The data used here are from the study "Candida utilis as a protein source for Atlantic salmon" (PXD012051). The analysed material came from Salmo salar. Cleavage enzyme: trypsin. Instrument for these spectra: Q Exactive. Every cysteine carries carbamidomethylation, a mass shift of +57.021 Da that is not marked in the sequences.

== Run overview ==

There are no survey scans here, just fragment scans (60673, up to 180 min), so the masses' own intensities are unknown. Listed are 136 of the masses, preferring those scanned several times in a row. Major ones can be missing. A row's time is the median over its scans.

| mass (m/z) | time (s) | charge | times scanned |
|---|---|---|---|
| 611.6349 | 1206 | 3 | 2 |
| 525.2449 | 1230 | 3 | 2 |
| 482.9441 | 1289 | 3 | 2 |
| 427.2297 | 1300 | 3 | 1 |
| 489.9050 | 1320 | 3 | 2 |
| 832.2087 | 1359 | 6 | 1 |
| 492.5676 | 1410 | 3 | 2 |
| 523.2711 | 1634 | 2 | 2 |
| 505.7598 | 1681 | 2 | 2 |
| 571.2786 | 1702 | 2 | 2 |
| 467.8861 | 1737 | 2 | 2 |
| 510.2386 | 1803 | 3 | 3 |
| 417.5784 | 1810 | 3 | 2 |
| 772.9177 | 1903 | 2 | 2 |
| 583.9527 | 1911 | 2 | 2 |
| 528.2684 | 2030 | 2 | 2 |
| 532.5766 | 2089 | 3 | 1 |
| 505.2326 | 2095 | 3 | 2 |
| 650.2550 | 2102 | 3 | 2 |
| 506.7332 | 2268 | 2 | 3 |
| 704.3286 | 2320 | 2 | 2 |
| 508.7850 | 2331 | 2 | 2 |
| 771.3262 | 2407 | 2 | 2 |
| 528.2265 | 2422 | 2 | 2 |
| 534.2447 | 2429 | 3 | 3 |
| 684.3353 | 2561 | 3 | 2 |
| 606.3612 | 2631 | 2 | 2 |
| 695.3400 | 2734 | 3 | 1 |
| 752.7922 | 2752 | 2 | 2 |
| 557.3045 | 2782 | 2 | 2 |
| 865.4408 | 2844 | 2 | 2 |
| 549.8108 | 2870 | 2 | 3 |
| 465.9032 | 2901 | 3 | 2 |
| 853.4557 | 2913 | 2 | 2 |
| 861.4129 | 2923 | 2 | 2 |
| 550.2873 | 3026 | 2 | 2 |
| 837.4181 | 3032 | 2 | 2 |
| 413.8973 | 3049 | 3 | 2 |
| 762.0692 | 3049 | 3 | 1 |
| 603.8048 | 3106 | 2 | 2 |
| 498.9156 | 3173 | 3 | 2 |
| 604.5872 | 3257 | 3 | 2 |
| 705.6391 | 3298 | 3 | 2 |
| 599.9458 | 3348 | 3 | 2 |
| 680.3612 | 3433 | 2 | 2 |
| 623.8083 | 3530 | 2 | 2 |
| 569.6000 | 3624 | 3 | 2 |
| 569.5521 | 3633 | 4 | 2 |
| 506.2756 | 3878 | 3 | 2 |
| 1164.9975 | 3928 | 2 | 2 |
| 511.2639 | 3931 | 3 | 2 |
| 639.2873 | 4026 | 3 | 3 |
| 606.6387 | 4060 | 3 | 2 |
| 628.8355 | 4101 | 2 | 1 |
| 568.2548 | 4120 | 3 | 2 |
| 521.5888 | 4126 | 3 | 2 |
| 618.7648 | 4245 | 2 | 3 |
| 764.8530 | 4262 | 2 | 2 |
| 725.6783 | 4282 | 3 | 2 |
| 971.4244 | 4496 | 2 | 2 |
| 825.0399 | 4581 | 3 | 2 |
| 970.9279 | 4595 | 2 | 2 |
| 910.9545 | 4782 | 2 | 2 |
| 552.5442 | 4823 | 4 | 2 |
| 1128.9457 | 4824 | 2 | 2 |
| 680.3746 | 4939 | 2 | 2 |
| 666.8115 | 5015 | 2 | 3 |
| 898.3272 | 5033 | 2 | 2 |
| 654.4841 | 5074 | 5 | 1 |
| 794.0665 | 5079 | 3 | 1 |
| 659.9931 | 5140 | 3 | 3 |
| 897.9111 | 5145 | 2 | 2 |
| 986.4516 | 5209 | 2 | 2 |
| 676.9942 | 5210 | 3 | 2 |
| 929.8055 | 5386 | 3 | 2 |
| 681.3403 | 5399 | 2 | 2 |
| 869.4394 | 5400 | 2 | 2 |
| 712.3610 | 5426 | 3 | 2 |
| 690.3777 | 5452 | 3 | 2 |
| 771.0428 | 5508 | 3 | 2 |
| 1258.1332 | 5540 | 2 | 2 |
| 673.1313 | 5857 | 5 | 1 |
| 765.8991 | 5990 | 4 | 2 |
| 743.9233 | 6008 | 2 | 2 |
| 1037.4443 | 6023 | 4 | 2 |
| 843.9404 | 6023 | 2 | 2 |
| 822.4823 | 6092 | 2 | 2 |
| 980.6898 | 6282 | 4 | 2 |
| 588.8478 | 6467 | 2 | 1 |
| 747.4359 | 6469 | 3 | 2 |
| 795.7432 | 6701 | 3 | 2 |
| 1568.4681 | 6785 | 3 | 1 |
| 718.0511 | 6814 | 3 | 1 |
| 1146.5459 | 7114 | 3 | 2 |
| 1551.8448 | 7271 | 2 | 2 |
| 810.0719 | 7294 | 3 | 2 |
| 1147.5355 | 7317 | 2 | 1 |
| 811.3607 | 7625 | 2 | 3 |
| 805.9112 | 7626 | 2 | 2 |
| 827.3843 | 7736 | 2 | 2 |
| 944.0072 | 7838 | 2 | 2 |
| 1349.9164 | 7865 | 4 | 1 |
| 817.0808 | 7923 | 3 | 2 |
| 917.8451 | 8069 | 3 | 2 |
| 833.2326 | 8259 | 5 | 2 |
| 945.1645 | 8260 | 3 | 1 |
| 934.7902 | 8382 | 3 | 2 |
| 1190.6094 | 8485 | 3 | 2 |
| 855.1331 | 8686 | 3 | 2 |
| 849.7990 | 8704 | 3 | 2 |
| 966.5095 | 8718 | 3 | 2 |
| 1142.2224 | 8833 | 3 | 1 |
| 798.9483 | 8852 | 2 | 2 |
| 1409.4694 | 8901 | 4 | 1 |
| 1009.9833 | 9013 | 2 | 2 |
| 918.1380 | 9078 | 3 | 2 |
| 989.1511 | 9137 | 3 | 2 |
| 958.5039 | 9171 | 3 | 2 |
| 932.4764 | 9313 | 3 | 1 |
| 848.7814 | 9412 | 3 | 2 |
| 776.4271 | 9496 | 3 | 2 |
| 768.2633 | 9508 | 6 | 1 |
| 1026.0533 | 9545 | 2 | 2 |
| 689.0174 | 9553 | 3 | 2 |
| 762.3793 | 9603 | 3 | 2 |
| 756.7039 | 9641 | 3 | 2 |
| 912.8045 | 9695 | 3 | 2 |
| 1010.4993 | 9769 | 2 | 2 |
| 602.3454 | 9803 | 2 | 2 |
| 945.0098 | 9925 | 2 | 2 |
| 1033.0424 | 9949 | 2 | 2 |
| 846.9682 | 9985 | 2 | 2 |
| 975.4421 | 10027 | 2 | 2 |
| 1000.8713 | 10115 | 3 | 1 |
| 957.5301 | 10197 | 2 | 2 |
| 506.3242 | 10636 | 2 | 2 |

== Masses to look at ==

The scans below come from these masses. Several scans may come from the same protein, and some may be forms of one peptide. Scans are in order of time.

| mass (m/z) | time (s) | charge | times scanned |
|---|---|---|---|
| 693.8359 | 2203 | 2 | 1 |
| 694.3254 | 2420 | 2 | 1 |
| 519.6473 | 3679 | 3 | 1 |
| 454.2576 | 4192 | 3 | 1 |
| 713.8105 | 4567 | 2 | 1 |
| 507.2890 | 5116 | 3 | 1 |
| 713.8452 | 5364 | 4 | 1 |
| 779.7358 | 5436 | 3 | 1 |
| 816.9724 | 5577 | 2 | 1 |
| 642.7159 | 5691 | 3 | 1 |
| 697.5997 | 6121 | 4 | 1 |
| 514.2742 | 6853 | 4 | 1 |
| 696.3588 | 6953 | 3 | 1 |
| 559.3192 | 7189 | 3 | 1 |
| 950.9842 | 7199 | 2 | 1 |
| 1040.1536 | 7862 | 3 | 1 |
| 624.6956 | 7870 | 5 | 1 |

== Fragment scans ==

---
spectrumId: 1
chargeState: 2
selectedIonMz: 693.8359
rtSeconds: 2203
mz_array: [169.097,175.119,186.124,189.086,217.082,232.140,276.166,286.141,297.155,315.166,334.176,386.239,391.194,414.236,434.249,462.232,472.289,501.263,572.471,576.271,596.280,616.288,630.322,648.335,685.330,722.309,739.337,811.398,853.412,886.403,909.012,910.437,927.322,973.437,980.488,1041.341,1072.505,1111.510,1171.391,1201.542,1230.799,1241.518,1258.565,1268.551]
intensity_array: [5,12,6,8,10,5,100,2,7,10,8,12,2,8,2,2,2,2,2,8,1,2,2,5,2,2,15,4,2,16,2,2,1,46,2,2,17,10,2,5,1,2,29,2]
Marked peaks: b2-NH3 (169.097), y1 (175.119), b2 (186.124), int(DT-CO) (189.086), int(DT) (217.082), y2 (276.166), int(GEV) (286.141), b3-H2O (297.155), b3 (315.166), int(VSF) (334.176), a4 (386.239), y3 (391.194), b4 (414.236), y4 (462.232), b5 (501.263), y5 (576.271), b6-H2O (630.322), b6 (648.335), y6-NH3 (722.309), y6 (739.337), b7 (811.398), y7 (886.403), y8 (973.437), y9 (1072.505), b10 (1111.510), y10 (1201.542), y11 (1258.565)
Candidate sequences:
1. KGEVSFYNADTR - 99%
Protein: Leucine-rich repeat-containing protein DDB_G0290503 isoform X1 (LOC106569441, A0ABM3CUI0)

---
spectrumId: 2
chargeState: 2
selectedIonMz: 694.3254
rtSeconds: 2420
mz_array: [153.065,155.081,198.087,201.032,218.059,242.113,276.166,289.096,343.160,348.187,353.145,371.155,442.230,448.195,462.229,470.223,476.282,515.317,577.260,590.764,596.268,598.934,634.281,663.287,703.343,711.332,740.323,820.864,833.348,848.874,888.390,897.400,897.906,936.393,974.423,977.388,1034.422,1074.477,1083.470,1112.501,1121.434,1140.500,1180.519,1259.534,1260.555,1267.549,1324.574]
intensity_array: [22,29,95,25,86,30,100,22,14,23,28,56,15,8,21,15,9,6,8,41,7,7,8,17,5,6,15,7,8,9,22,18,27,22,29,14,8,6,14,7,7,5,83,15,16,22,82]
Against scan 1, the neutral mass is about 0.98 Da heavier. Recurring here: scan 1's y2 and y4. Moved by the same mass: scan 1's b10 to 1112.501, y5 to 577.260, y6 to 740.323, y8 to 974.423, y11 to 1259.534.
Marked peaks: y2 (276.166), y4 (462.229), y5 (577.260), y6 (740.323), y8 (974.423), b10 (1112.501), y11 (1259.534)
Candidate sequences:
1. KGEVSFYN[Deamidated]ADTR - 99%
Protein: Leucine-rich repeat-containing protein DDB_G0290503 isoform X1 (LOC106569441, A0ABM3CUI0)

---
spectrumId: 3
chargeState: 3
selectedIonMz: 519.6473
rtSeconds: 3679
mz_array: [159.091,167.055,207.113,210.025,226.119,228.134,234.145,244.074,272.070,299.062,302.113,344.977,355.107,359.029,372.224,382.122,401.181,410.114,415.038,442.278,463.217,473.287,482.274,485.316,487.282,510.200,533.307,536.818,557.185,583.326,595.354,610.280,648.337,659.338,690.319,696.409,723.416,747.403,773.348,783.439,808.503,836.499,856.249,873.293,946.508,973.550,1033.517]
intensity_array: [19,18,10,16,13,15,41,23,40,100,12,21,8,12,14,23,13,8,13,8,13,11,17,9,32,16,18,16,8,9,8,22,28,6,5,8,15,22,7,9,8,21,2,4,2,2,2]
Marked peaks: y3 (372.224), b4 (482.274), b8 2+ (487.282), b9 2+ (536.818), b5 (595.354), b6 (723.416), a7 (808.503), b7 (836.499), b8 (973.550)
Candidate sequences:
1. RPLDIQLHVLPQK - 99%
Protein: Leucine-rich repeat-containing protein DDB_G0290503 isoform X1 (LOC106569441, A0ABM3CUI0)

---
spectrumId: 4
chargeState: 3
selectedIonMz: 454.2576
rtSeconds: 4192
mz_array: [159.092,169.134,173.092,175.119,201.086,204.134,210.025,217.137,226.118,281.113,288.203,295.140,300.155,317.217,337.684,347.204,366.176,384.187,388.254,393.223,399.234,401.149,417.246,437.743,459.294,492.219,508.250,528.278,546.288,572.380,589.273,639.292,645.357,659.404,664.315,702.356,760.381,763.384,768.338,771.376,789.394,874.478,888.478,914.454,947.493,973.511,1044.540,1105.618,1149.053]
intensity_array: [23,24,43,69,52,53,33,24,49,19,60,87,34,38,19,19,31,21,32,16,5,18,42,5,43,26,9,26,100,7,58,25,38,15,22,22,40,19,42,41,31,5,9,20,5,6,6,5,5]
Marked peaks: y2 (204.134), b5 2+ (295.140), y3 (317.217), y4 (388.254), y5 (459.294), int(GRYD) (492.219), y6 (572.380), b5 (589.273), y7 (659.404), b6 (702.356), b7-H2O (771.376), b7 (789.394), b9 (973.511), b10 (1044.540)
Candidate sequences:
1. PGRYDLSLAALGK - 99%
Protein: Leucine-rich repeat-containing protein DDB_G0290503 isoform X1 (LOC106569441, A0ABM3CUI0)

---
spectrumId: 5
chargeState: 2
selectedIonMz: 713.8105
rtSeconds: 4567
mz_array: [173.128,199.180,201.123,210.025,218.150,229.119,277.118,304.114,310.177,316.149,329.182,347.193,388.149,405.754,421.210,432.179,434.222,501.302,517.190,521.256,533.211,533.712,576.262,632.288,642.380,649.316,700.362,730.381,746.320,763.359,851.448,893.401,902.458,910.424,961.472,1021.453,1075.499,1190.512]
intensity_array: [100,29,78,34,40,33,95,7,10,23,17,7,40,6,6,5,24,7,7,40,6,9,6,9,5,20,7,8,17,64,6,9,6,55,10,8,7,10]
Marked peaks: y2-NH3 (201.123), y2 (218.150), int(EF) (277.118), int(SSE) (304.114), y3-H2O (329.182), y3 (347.193), b3 (388.149), y4 (434.222), b4 (517.190), y5 (521.256), y6-NH3 (632.288), y6 (649.316), y7-NH3 (746.320), y7 (763.359), y8-NH3 (893.401), y8 (910.424), y9-H2O (1021.453)
Candidate sequences:
1. [Gln->pyro-Glu]-QEFEFNQSSEAK - 99%
Protein: Leucine-rich repeat-containing protein DDB_G0290503 isoform X1 (LOC106569441, A0ABM3CUI0)

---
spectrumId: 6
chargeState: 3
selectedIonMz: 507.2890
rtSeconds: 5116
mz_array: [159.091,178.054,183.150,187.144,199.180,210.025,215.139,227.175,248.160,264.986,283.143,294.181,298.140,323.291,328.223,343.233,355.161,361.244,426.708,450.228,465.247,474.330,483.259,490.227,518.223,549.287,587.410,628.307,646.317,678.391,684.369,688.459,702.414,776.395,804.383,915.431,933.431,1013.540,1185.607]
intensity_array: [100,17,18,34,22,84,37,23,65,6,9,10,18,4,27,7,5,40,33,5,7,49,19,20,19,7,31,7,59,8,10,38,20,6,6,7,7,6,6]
Marked peaks: imm(W) (159.091), int(TI-CO) (187.144), int(II-CO) (199.180), int(TI) (215.139), int(II) (227.175), y2 (248.160), int(PAE) (298.140), int(TII) (328.223), y3-H2O (343.233), int(PAEG) (355.161), y3 (361.244), b5-H2O (465.247), y4 (474.330), b5 (483.259), int(PAEGY) (518.223), y5 (587.410), b6-H2O (628.307), b6 (646.317), y6 (688.459), b8-H2O (915.431)
Candidate sequences:
1. KPAEGYWTIILTK - 99%
Protein: Leucine-rich repeat-containing protein DDB_G0290503 isoform X1 (LOC106569441, A0ABM3CUI0)

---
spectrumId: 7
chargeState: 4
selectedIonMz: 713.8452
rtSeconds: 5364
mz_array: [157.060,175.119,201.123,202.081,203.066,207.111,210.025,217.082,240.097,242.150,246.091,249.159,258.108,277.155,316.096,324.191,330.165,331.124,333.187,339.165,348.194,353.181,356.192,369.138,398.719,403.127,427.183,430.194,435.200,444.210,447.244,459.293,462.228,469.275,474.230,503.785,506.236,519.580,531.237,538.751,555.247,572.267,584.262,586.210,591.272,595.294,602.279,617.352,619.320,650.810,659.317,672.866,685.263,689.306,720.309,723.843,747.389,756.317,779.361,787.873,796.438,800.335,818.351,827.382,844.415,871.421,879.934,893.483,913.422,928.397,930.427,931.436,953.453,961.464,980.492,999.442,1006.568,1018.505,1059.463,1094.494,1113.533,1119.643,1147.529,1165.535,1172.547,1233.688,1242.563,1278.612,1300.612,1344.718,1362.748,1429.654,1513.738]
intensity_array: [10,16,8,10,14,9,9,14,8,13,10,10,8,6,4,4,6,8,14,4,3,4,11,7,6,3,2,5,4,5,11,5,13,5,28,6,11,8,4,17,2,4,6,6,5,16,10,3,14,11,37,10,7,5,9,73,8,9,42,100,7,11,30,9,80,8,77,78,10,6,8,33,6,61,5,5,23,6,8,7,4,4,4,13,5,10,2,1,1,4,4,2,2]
Marked peaks: y1 (175.119), int(SE) (217.082), int(QE-H2O) (240.097), int(LQ) (242.150), int(IY-CO) (249.159), int(QE) (258.108), int(IY) (277.155), int(SEI) (330.165), y3 (333.187), b4 (430.194), y4 (462.228), y8 2+ (474.230), b5 (531.237), y9 2+ (538.751), b6-H2O (584.262), y5 (591.272), y10 2+ (595.294), b6 (602.279), y11-NH3 2+ (650.810), y11 2+ (659.317), b7 (689.306), y6 (720.309), y12 2+ (723.843), y13-NH3 2+ (779.361), y13 2+ (787.873), b8-H2O (800.335), b8 (818.351), y14 2+ (844.415), y15-NH3 2+ (871.421), y15 2+ (879.934), b9-H2O (913.422), y8-NH3 (930.427), b9 (931.436), b17 2+ (953.453), y16 2+ (961.464), y9-NH3 (1059.463), b10 (1094.494), b11-H2O (1147.529), b11 (1165.535), y10-NH3 (1172.547), b12 (1278.612), y11-NH3 (1300.612), y12-NH3 (1429.654)
Candidate sequences:
1. GKDETASEIYALQEQLEAREEESAR - 99%
Protein: Leucine-rich repeat-containing protein DDB_G0290503 isoform X1 (LOC106569441, A0ABM3CUI0)

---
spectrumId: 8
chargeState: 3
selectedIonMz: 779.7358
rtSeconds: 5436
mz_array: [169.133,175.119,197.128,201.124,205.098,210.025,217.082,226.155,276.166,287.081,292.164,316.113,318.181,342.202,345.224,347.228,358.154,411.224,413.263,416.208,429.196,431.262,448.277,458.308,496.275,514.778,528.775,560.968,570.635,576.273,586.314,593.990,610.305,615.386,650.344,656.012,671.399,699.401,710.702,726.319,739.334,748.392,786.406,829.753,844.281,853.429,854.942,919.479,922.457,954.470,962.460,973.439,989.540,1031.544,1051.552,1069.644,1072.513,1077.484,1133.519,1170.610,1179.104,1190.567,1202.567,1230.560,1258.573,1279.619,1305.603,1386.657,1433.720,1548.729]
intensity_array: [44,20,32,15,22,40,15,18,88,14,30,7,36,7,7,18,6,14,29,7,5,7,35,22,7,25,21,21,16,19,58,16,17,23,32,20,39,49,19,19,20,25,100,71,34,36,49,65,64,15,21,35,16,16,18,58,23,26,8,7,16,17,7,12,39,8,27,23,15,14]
Marked peaks: y1 (175.119), b2 (205.098), y2 (276.166), b3 (318.181), b4 (431.262), y5 (576.273), y6 (739.334), y8 (973.439), y9 (1072.513), y11 (1258.573), y12 (1386.657)
Candidate sequences:
1. FGILLDYKKGEVSFYNADTR via the M+1 peak - 99%
Protein: Leucine-rich repeat-containing protein DDB_G0290503 isoform X1 (LOC106569441, A0ABM3CUI0)

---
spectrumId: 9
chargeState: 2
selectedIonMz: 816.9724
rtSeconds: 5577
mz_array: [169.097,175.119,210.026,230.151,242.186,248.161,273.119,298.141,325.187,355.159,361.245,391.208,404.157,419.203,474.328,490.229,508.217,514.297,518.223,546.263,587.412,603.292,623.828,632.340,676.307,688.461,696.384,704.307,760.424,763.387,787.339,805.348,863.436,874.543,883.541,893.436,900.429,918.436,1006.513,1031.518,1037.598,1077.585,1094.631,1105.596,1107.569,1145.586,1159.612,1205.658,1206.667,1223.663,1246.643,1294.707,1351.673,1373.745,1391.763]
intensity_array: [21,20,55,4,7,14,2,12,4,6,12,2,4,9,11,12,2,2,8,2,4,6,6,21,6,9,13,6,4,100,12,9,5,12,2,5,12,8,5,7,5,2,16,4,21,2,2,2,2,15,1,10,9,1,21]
Compared with scan 6, this peptide measures about 113.09 Da heavier. The peaks in common include scan 6's y2, y3, y4, y5 and y6.
Marked peaks: y2-H2O (230.151), b2 (242.186), y2 (248.161), int(PAE) (298.141), int(PAEG) (355.159), y3 (361.245), y4 (474.328), int(GYWT) (508.217), int(PAEGY) (518.223), y5 (587.412), y6 (688.461), y12 2+ (696.384), int(PAEGYW) (704.307), y13 2+ (760.424), y7 (874.543), y8 (1037.598), y9-NH3 (1077.585), y9 (1094.631), b10 (1159.612), y10-H2O (1205.658), y10-H2O isotope (1206.667), y10 (1223.663), y11 (1294.707), y12-H2O (1373.745), y12 (1391.763)
Candidate sequences:
1. LKPAEGYWTIILTK - 99%
Protein: Leucine-rich repeat-containing protein DDB_G0290503 isoform X1 (LOC106569441, A0ABM3CUI0)

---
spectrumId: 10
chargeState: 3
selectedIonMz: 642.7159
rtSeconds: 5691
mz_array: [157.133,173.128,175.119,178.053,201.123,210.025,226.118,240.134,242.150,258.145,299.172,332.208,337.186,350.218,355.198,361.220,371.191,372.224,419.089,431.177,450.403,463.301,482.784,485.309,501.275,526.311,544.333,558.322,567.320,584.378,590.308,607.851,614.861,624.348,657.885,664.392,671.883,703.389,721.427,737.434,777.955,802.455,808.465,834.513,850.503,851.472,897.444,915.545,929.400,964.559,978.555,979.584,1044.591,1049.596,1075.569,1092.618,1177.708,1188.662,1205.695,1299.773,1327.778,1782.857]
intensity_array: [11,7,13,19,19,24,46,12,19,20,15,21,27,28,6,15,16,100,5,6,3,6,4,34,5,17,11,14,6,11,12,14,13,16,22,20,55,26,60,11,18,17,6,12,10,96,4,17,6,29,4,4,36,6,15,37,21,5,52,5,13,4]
Against scan 3, this peptide measures about 369.21 Da heavier. Shared peaks include scan 3's y3. Shifted by that mass, divided by the ion's charge: that scan's b4 to 851.472 (b8 here), b5 to 964.559 (b9 here), b6 to 1092.618 (b10 here), b7 to 1205.695 (b11 here), b8 2+ to 671.883 (b12 2+ here).
Marked peaks: int(PQ) (226.118), int(IQ) (242.150), y2-NH3 (258.145), b3 (299.172), int(LHV) (350.218), y3-NH3 (355.198), y6 2+ (361.220), y3 (372.224), int(LHVL) (463.301), b9 2+ (482.784), y4 (485.309), b5 (526.311), y5 (584.378), b12 2+ (671.883), y6 (721.427), b14 2+ (777.955), y7 (834.513), b8 (851.472), b9 (964.559), b10 (1092.618), a11 (1177.708), b11-NH3 (1188.662), b11 (1205.695)
Candidate sequences:
1. [Carbamyl]-ALAARPLDIQLHVLPQK - 75%
Protein: Leucine-rich repeat-containing protein DDB_G0290503 isoform X1 (LOC106569441, A0ABM3CUI0), if the peptide is right

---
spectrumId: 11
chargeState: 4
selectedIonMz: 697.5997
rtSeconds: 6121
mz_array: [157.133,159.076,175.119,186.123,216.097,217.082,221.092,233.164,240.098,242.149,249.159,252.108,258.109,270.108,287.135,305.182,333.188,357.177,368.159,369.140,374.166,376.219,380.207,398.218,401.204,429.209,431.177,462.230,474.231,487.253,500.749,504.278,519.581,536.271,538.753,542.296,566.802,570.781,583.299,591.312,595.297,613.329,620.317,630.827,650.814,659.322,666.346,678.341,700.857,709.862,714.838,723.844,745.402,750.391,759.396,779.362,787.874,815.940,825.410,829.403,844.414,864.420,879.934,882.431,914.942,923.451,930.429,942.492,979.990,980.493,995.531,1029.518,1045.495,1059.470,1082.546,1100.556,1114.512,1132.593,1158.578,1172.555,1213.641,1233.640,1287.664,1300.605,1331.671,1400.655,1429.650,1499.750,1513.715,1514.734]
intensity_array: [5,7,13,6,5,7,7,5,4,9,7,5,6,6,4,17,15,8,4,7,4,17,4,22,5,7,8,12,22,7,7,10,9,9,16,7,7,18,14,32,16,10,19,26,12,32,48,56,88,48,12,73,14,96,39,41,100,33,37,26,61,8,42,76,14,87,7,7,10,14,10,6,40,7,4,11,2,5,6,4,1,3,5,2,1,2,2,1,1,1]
Marked peaks: int(AS) (159.076), y1 (175.119), b2 (186.123), int(SE) (217.082), int(QE-H2O) (240.098), int(LQ) (242.149), int(QE) (258.109), y5-H2O 2+ (287.135), y3 (333.188), int(NEI) (357.177), int(EIAS) (401.204), b4 (429.209), y4 (462.230), y8 2+ (474.231), y9 2+ (538.753), b5 (542.296), y10 2+ (595.297), b6 (613.329), y11-NH3 2+ (650.814), y11 2+ (659.322), y12-H2O 2+ (714.838), y12 2+ (723.844), y13-NH3 2+ (779.362), y13 2+ (787.874), b8 (829.403), y14 2+ (844.414), y15 2+ (879.934), y16-NH3 2+ (914.942), y16 2+ (923.451), y8-NH3 (930.429), b9 (942.492), y17 2+ (979.990), y17 2+ isotope (980.493), b10 (1029.518), y9-NH3 (1059.470), b11-H2O (1082.546), b11 (1100.556), y10-NH3 (1172.555), b12 (1213.641), y11-NH3 (1300.605), y12-NH3 (1429.650)
Candidate sequences:
1. GKNEIASEISALQEQLEAREEESAR - 99%
Protein: Leucine-rich repeat-containing protein DDB_G0290503 isoform X1 (LOC106569441, A0ABM3CUI0)
Probably co-isolated: FIHNALAVEHQASVIIYGFSSQASAK, 4+, precursor 697.87. Ions: y3 (305.182), y4 (376.219), b3 (398.218), y5 (504.278), b5 (583.299), y6 (591.312), y7 (678.341), y8 (825.410), y9 (882.431), b9 (995.531), y10 (1045.495), b10 (1132.593), y11 (1158.578)

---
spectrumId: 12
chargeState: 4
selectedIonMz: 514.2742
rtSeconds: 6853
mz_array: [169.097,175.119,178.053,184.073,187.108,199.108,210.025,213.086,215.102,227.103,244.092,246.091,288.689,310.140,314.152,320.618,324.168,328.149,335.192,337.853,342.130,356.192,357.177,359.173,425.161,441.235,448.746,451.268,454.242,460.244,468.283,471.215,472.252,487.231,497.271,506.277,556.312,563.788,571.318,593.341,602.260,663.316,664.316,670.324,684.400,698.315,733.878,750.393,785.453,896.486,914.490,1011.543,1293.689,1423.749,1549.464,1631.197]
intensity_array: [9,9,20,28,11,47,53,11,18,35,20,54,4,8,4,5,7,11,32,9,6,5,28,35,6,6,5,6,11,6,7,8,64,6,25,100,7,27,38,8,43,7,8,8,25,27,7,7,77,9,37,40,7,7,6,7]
Marked peaks: int(VD-CO) (187.108), int(PE-CO) (199.108), int(DP) (213.086), int(VD) (215.102), int(PE) (227.103), int(QD) (244.092), b2 (246.091), int(PET-H2O) (310.140), int(VHS) (324.168), int(PET) (328.149), y3 (335.192), y9 3+ (337.853), int(DPE) (342.130), int(NLQ) (356.192), int(LQD) (357.177), b3 (359.173), int(PETI) (441.235), y8-H2O 2+ (448.746), int(TIVH) (451.268), y4-H2O (454.242), int(NLQD) (471.215), y4 (472.252), b4 (487.231), y9-H2O 2+ (497.271), y9 2+ (506.277), y10 2+ (563.788), y5 (571.318), b5 (602.260), y6 (684.400), b6-NH3 (698.315), y7 (785.453), y8-H2O (896.486), y8 (914.490), y9 (1011.543)
Candidate sequences:
1. MNLQDLLVDPETIVHSTK via the M+1 peak - 99%
Protein: Leucine-rich repeat-containing protein DDB_G0290503 isoform X1 (LOC106569441, A0ABM3CUI0)

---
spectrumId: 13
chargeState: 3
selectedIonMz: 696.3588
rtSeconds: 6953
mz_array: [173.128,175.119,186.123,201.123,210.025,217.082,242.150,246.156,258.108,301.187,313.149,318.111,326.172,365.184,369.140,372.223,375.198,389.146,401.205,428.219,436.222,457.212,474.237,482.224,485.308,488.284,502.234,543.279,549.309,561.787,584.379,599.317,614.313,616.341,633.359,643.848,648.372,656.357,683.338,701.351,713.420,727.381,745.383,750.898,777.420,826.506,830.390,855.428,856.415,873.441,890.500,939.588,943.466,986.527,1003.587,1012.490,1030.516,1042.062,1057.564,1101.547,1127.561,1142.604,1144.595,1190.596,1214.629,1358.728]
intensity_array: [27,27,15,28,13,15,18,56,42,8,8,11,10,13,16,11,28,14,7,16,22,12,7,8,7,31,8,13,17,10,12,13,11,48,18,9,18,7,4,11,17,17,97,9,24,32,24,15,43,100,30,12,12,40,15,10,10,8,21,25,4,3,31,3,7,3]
Marked peaks: int(IS-CO) (173.128), y1 (175.119), b2 (186.123), int(IS) (201.123), int(SE) (217.082), int(LQ) (242.150), y2 (246.156), int(QE) (258.108), y3 (375.198), int(EIAS) (401.205), y7-H2O 2+ (428.219), y4 (488.284), b5 (543.279), y5-NH3 (599.317), b6 (614.313), y5 (616.341), b7-H2O (683.338), b7 (701.351), y6-H2O (727.381), y6 (745.383), b8 (830.390), y7-H2O (855.428), y7-NH3 (856.415), y7 (873.441), b9 (943.466), y8 (986.527), b10-H2O (1012.490), b10 (1030.516), y9 (1057.564), b11 (1101.547), y10-NH3 (1127.561), y10 (1144.595), b12 (1214.629)
Candidate sequences:
1. GKN[Deamidated]EIASEISALQEQLEAR - 95%
Protein: Leucine-rich repeat-containing protein DDB_G0290503 isoform X1 (LOC106569441, A0ABM3CUI0)

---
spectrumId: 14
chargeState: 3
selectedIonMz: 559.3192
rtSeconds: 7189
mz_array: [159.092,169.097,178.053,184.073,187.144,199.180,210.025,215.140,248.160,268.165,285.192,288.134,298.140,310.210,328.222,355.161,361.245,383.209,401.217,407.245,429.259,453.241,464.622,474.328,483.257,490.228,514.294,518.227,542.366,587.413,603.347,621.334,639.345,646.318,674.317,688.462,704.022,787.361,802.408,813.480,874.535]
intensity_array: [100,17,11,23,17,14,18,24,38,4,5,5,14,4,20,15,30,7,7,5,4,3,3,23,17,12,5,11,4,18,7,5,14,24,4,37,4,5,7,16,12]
Relative to scan 9, the neutral mass is about 43.01 Da heavier. Shared peaks include scan 9's y2, y3, y4, y5, y6 and y7. Shifted by that mass: scan 9's b2 to 285.192.
Marked peaks: imm(W) (159.092), int(PA) (169.097), int(TI-CO) (187.144), int(TI) (215.140), y2 (248.160), b2-NH3 (268.165), b2 (285.192), int(WT) (288.134), int(PAE) (298.140), int(TII-H2O) (310.210), int(TII) (328.222), int(PAEG) (355.161), y3 (361.245), int(WTI-H2O) (383.209), int(WTI) (401.217), y7-NH3 2+ (429.259), y4 (474.328), int(PAEGY) (518.227), y5 (587.413), b6-H2O (621.334), b6 (639.345), y6 (688.462), b7 (802.408), y7 (874.535)
Candidate sequences:
1. [Carbamyl]-LKPAEGYWTIILTK - 85%
Protein: Leucine-rich repeat-containing protein DDB_G0290503 isoform X1 (LOC106569441, A0ABM3CUI0)

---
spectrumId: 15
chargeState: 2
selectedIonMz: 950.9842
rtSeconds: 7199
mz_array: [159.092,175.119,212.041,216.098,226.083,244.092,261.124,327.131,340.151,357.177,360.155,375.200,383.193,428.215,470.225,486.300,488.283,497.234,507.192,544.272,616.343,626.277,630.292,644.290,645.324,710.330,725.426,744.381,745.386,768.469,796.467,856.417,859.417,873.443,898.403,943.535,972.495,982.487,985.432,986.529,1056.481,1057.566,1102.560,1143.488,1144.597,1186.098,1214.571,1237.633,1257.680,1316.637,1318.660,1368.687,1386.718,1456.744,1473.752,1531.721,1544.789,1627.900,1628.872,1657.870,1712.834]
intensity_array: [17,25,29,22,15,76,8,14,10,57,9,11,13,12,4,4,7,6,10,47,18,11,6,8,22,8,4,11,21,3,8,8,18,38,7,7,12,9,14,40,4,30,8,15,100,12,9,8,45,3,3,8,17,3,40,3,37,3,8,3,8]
Against scan 13, this peptide measures about 186.10 Da lighter. Recurring here: scan 13's y3, y4, y5, y6, y7, y8, y9 and y10. Shifted by that mass: that scan's b5 to 357.177 (b3 here), b6 to 428.215 (b4 here), b8 to 644.290 (b6 here).
Marked peaks: y1 (175.119), a2 (216.098), b2-H2O (226.083), b2 (244.092), b3-NH3 (340.151), b3 (357.177), y3 (375.200), b4 (428.215), y4 (488.283), b5-H2O (497.234), y5 (616.343), b6-H2O (626.277), b6 (644.290), y6 (745.386), y7-NH3 (856.417), y7 (873.443), y8 (986.529), y9 (1057.566), y10 (1144.597), y11 (1257.680), y12 (1386.718), y13 (1473.752), y14 (1544.789), y15 (1657.870)
Candidate sequences:
1. NEIASEISALQEQLEAR - 99%
Protein: Leucine-rich repeat-containing protein DDB_G0290503 isoform X1 (LOC106569441, A0ABM3CUI0)

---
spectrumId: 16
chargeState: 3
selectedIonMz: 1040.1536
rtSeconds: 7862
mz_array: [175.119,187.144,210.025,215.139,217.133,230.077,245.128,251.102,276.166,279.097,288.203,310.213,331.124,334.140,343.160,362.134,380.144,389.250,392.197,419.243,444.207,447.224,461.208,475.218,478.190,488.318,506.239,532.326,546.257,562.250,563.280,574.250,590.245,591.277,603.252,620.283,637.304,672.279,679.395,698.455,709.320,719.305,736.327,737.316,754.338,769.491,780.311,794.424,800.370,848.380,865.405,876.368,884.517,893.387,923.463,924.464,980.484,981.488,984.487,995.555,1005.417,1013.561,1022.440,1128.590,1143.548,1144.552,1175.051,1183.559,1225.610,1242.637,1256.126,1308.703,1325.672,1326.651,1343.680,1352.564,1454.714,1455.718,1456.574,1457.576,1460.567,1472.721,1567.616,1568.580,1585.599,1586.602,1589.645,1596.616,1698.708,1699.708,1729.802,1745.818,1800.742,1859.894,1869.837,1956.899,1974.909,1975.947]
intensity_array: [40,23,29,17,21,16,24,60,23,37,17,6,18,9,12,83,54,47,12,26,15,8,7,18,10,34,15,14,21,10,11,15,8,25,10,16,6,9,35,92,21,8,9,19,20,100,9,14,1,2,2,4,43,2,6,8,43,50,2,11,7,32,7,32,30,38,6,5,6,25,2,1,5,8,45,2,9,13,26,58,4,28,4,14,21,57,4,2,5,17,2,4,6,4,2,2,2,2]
Marked peaks: y1 (175.119), y2 (276.166), int(PIV) (310.213), int(TDN) (331.124), int(DNL) (343.160), y3 (389.250), int(PFF) (392.197), int(TDNL) (444.207), b4 (478.190), y4 (488.318), int(PFFN) (506.239), a5 (563.280), b5-NH3 (574.250), b5 (591.277), int(PFFNN) (620.283), y6 (698.455), b6-H2O (736.327), b6-NH3 (737.316), b6 (754.338), y7 (769.491), int(PFFNNC) (780.311), y8 (884.517), y9-H2O (995.555), y9 (1013.561), y10 (1128.590), y11-NH3 (1225.610), y11 (1242.637), y12-H2O (1325.672), y12-NH3 (1326.651), y12 (1343.680), y13-H2O (1454.714), y13-H2O isotope (1455.718), y13 (1472.721), y17-NH3 (1956.899)
Candidate sequences:
1. FTDNLYPFFNNCLETNDEDAPIVLTR - 99%
Protein: Leucine-rich repeat-containing protein DDB_G0290503 isoform X1 (LOC106569441, A0ABM3CUI0)

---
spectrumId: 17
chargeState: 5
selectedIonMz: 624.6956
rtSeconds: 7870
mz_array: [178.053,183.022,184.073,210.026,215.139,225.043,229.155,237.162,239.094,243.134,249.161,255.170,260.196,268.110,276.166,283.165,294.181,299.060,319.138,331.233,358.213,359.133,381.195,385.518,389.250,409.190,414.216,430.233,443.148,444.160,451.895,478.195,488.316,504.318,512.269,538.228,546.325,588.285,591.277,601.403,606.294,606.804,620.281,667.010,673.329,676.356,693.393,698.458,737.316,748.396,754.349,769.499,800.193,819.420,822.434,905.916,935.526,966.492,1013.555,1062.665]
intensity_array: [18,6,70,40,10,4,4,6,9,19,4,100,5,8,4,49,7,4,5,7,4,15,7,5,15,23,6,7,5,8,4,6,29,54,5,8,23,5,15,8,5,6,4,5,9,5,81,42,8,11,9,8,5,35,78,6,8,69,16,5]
Marked peaks: y2 (276.166), y3 (389.250), b4 (478.195), y4 (488.316), b5 (591.277), y5 (601.403), y6 (698.458), b6-NH3 (737.316), b6 (754.349), y7 (769.499), y9 (1013.555)
Candidate sequences:
1. FTDNLYPFFNNCLETNDEDAPIVLTR via the M+1 peak - 80%
Protein: Leucine-rich repeat-containing protein DDB_G0290503 isoform X1 (LOC106569441, A0ABM3CUI0), if the peptide is right

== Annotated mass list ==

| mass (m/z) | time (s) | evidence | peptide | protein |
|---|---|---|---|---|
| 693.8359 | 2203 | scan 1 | KGEVSFYNADTR | Leucine-rich repeat-containing protein DDB_G0290503 isoform X1 (A0ABM3CUI0) |
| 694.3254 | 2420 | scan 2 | KGEVSFYN[Deamidated]ADTR | Leucine-rich repeat-containing protein DDB_G0290503 isoform X1 (A0ABM3CUI0) |
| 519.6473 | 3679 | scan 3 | RPLDIQLHVLPQK | Leucine-rich repeat-containing protein DDB_G0290503 isoform X1 (A0ABM3CUI0) |
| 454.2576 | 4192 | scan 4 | PGRYDLSLAALGK | Leucine-rich repeat-containing protein DDB_G0290503 isoform X1 (A0ABM3CUI0) |
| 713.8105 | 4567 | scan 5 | [Gln->pyro-Glu]-QEFEFNQSSEAK | Leucine-rich repeat-containing protein DDB_G0290503 isoform X1 (A0ABM3CUI0) |
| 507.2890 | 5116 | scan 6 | KPAEGYWTIILTK | Leucine-rich repeat-containing protein DDB_G0290503 isoform X1 (A0ABM3CUI0) |
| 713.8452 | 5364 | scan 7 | GKDETASEIYALQEQLEAREEESAR | Leucine-rich repeat-containing protein DDB_G0290503 isoform X1 (A0ABM3CUI0) |
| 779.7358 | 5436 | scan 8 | FGILLDYKKGEVSFYNADTR via the M+1 peak | Leucine-rich repeat-containing protein DDB_G0290503 isoform X1 (A0ABM3CUI0) |
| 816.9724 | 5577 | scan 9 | LKPAEGYWTIILTK | Leucine-rich repeat-containing protein DDB_G0290503 isoform X1 (A0ABM3CUI0) |
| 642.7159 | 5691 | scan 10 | [Carbamyl]-ALAARPLDIQLHVLPQK (uncertain) | Leucine-rich repeat-containing protein DDB_G0290503 isoform X1 (A0ABM3CUI0), if the peptide is right |
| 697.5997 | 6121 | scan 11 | GKNEIASEISALQEQLEAREEESAR | Leucine-rich repeat-containing protein DDB_G0290503 isoform X1 (A0ABM3CUI0) |
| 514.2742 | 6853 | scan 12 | MNLQDLLVDPETIVHSTK via the M+1 peak | Leucine-rich repeat-containing protein DDB_G0290503 isoform X1 (A0ABM3CUI0) |
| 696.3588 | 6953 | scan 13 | GKN[Deamidated]EIASEISALQEQLEAR | Leucine-rich repeat-containing protein DDB_G0290503 isoform X1 (A0ABM3CUI0) |
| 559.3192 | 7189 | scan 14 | [Carbamyl]-LKPAEGYWTIILTK | Leucine-rich repeat-containing protein DDB_G0290503 isoform X1 (A0ABM3CUI0) |
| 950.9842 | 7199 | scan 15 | NEIASEISALQEQLEAR | Leucine-rich repeat-containing protein DDB_G0290503 isoform X1 (A0ABM3CUI0) |
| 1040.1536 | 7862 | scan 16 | FTDNLYPFFNNCLETNDEDAPIVLTR | Leucine-rich repeat-containing protein DDB_G0290503 isoform X1 (A0ABM3CUI0) |
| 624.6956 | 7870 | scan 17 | FTDNLYPFFNNCLETNDEDAPIVLTR via the M+1 peak (uncertain) | Leucine-rich repeat-containing protein DDB_G0290503 isoform X1 (A0ABM3CUI0), if the peptide is right |

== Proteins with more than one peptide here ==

- Scans 1, 2, 3, 4, 5, 6, 7, 8, 9, 11, 12, 13, 14, 15 and 16: 13 peptides of Leucine-rich repeat-containing protein DDB_G0290503 isoform X1 (LOC106569441, A0ABM3CUI0). These scans cover residues 1049-1073, 1246-1257, 1370-1394, 2123-2140, 2174-2186, 2223-2236, 2246-2278 and 2289-2314 of its 2322 residues. Scans 10 and 17 may belong here too.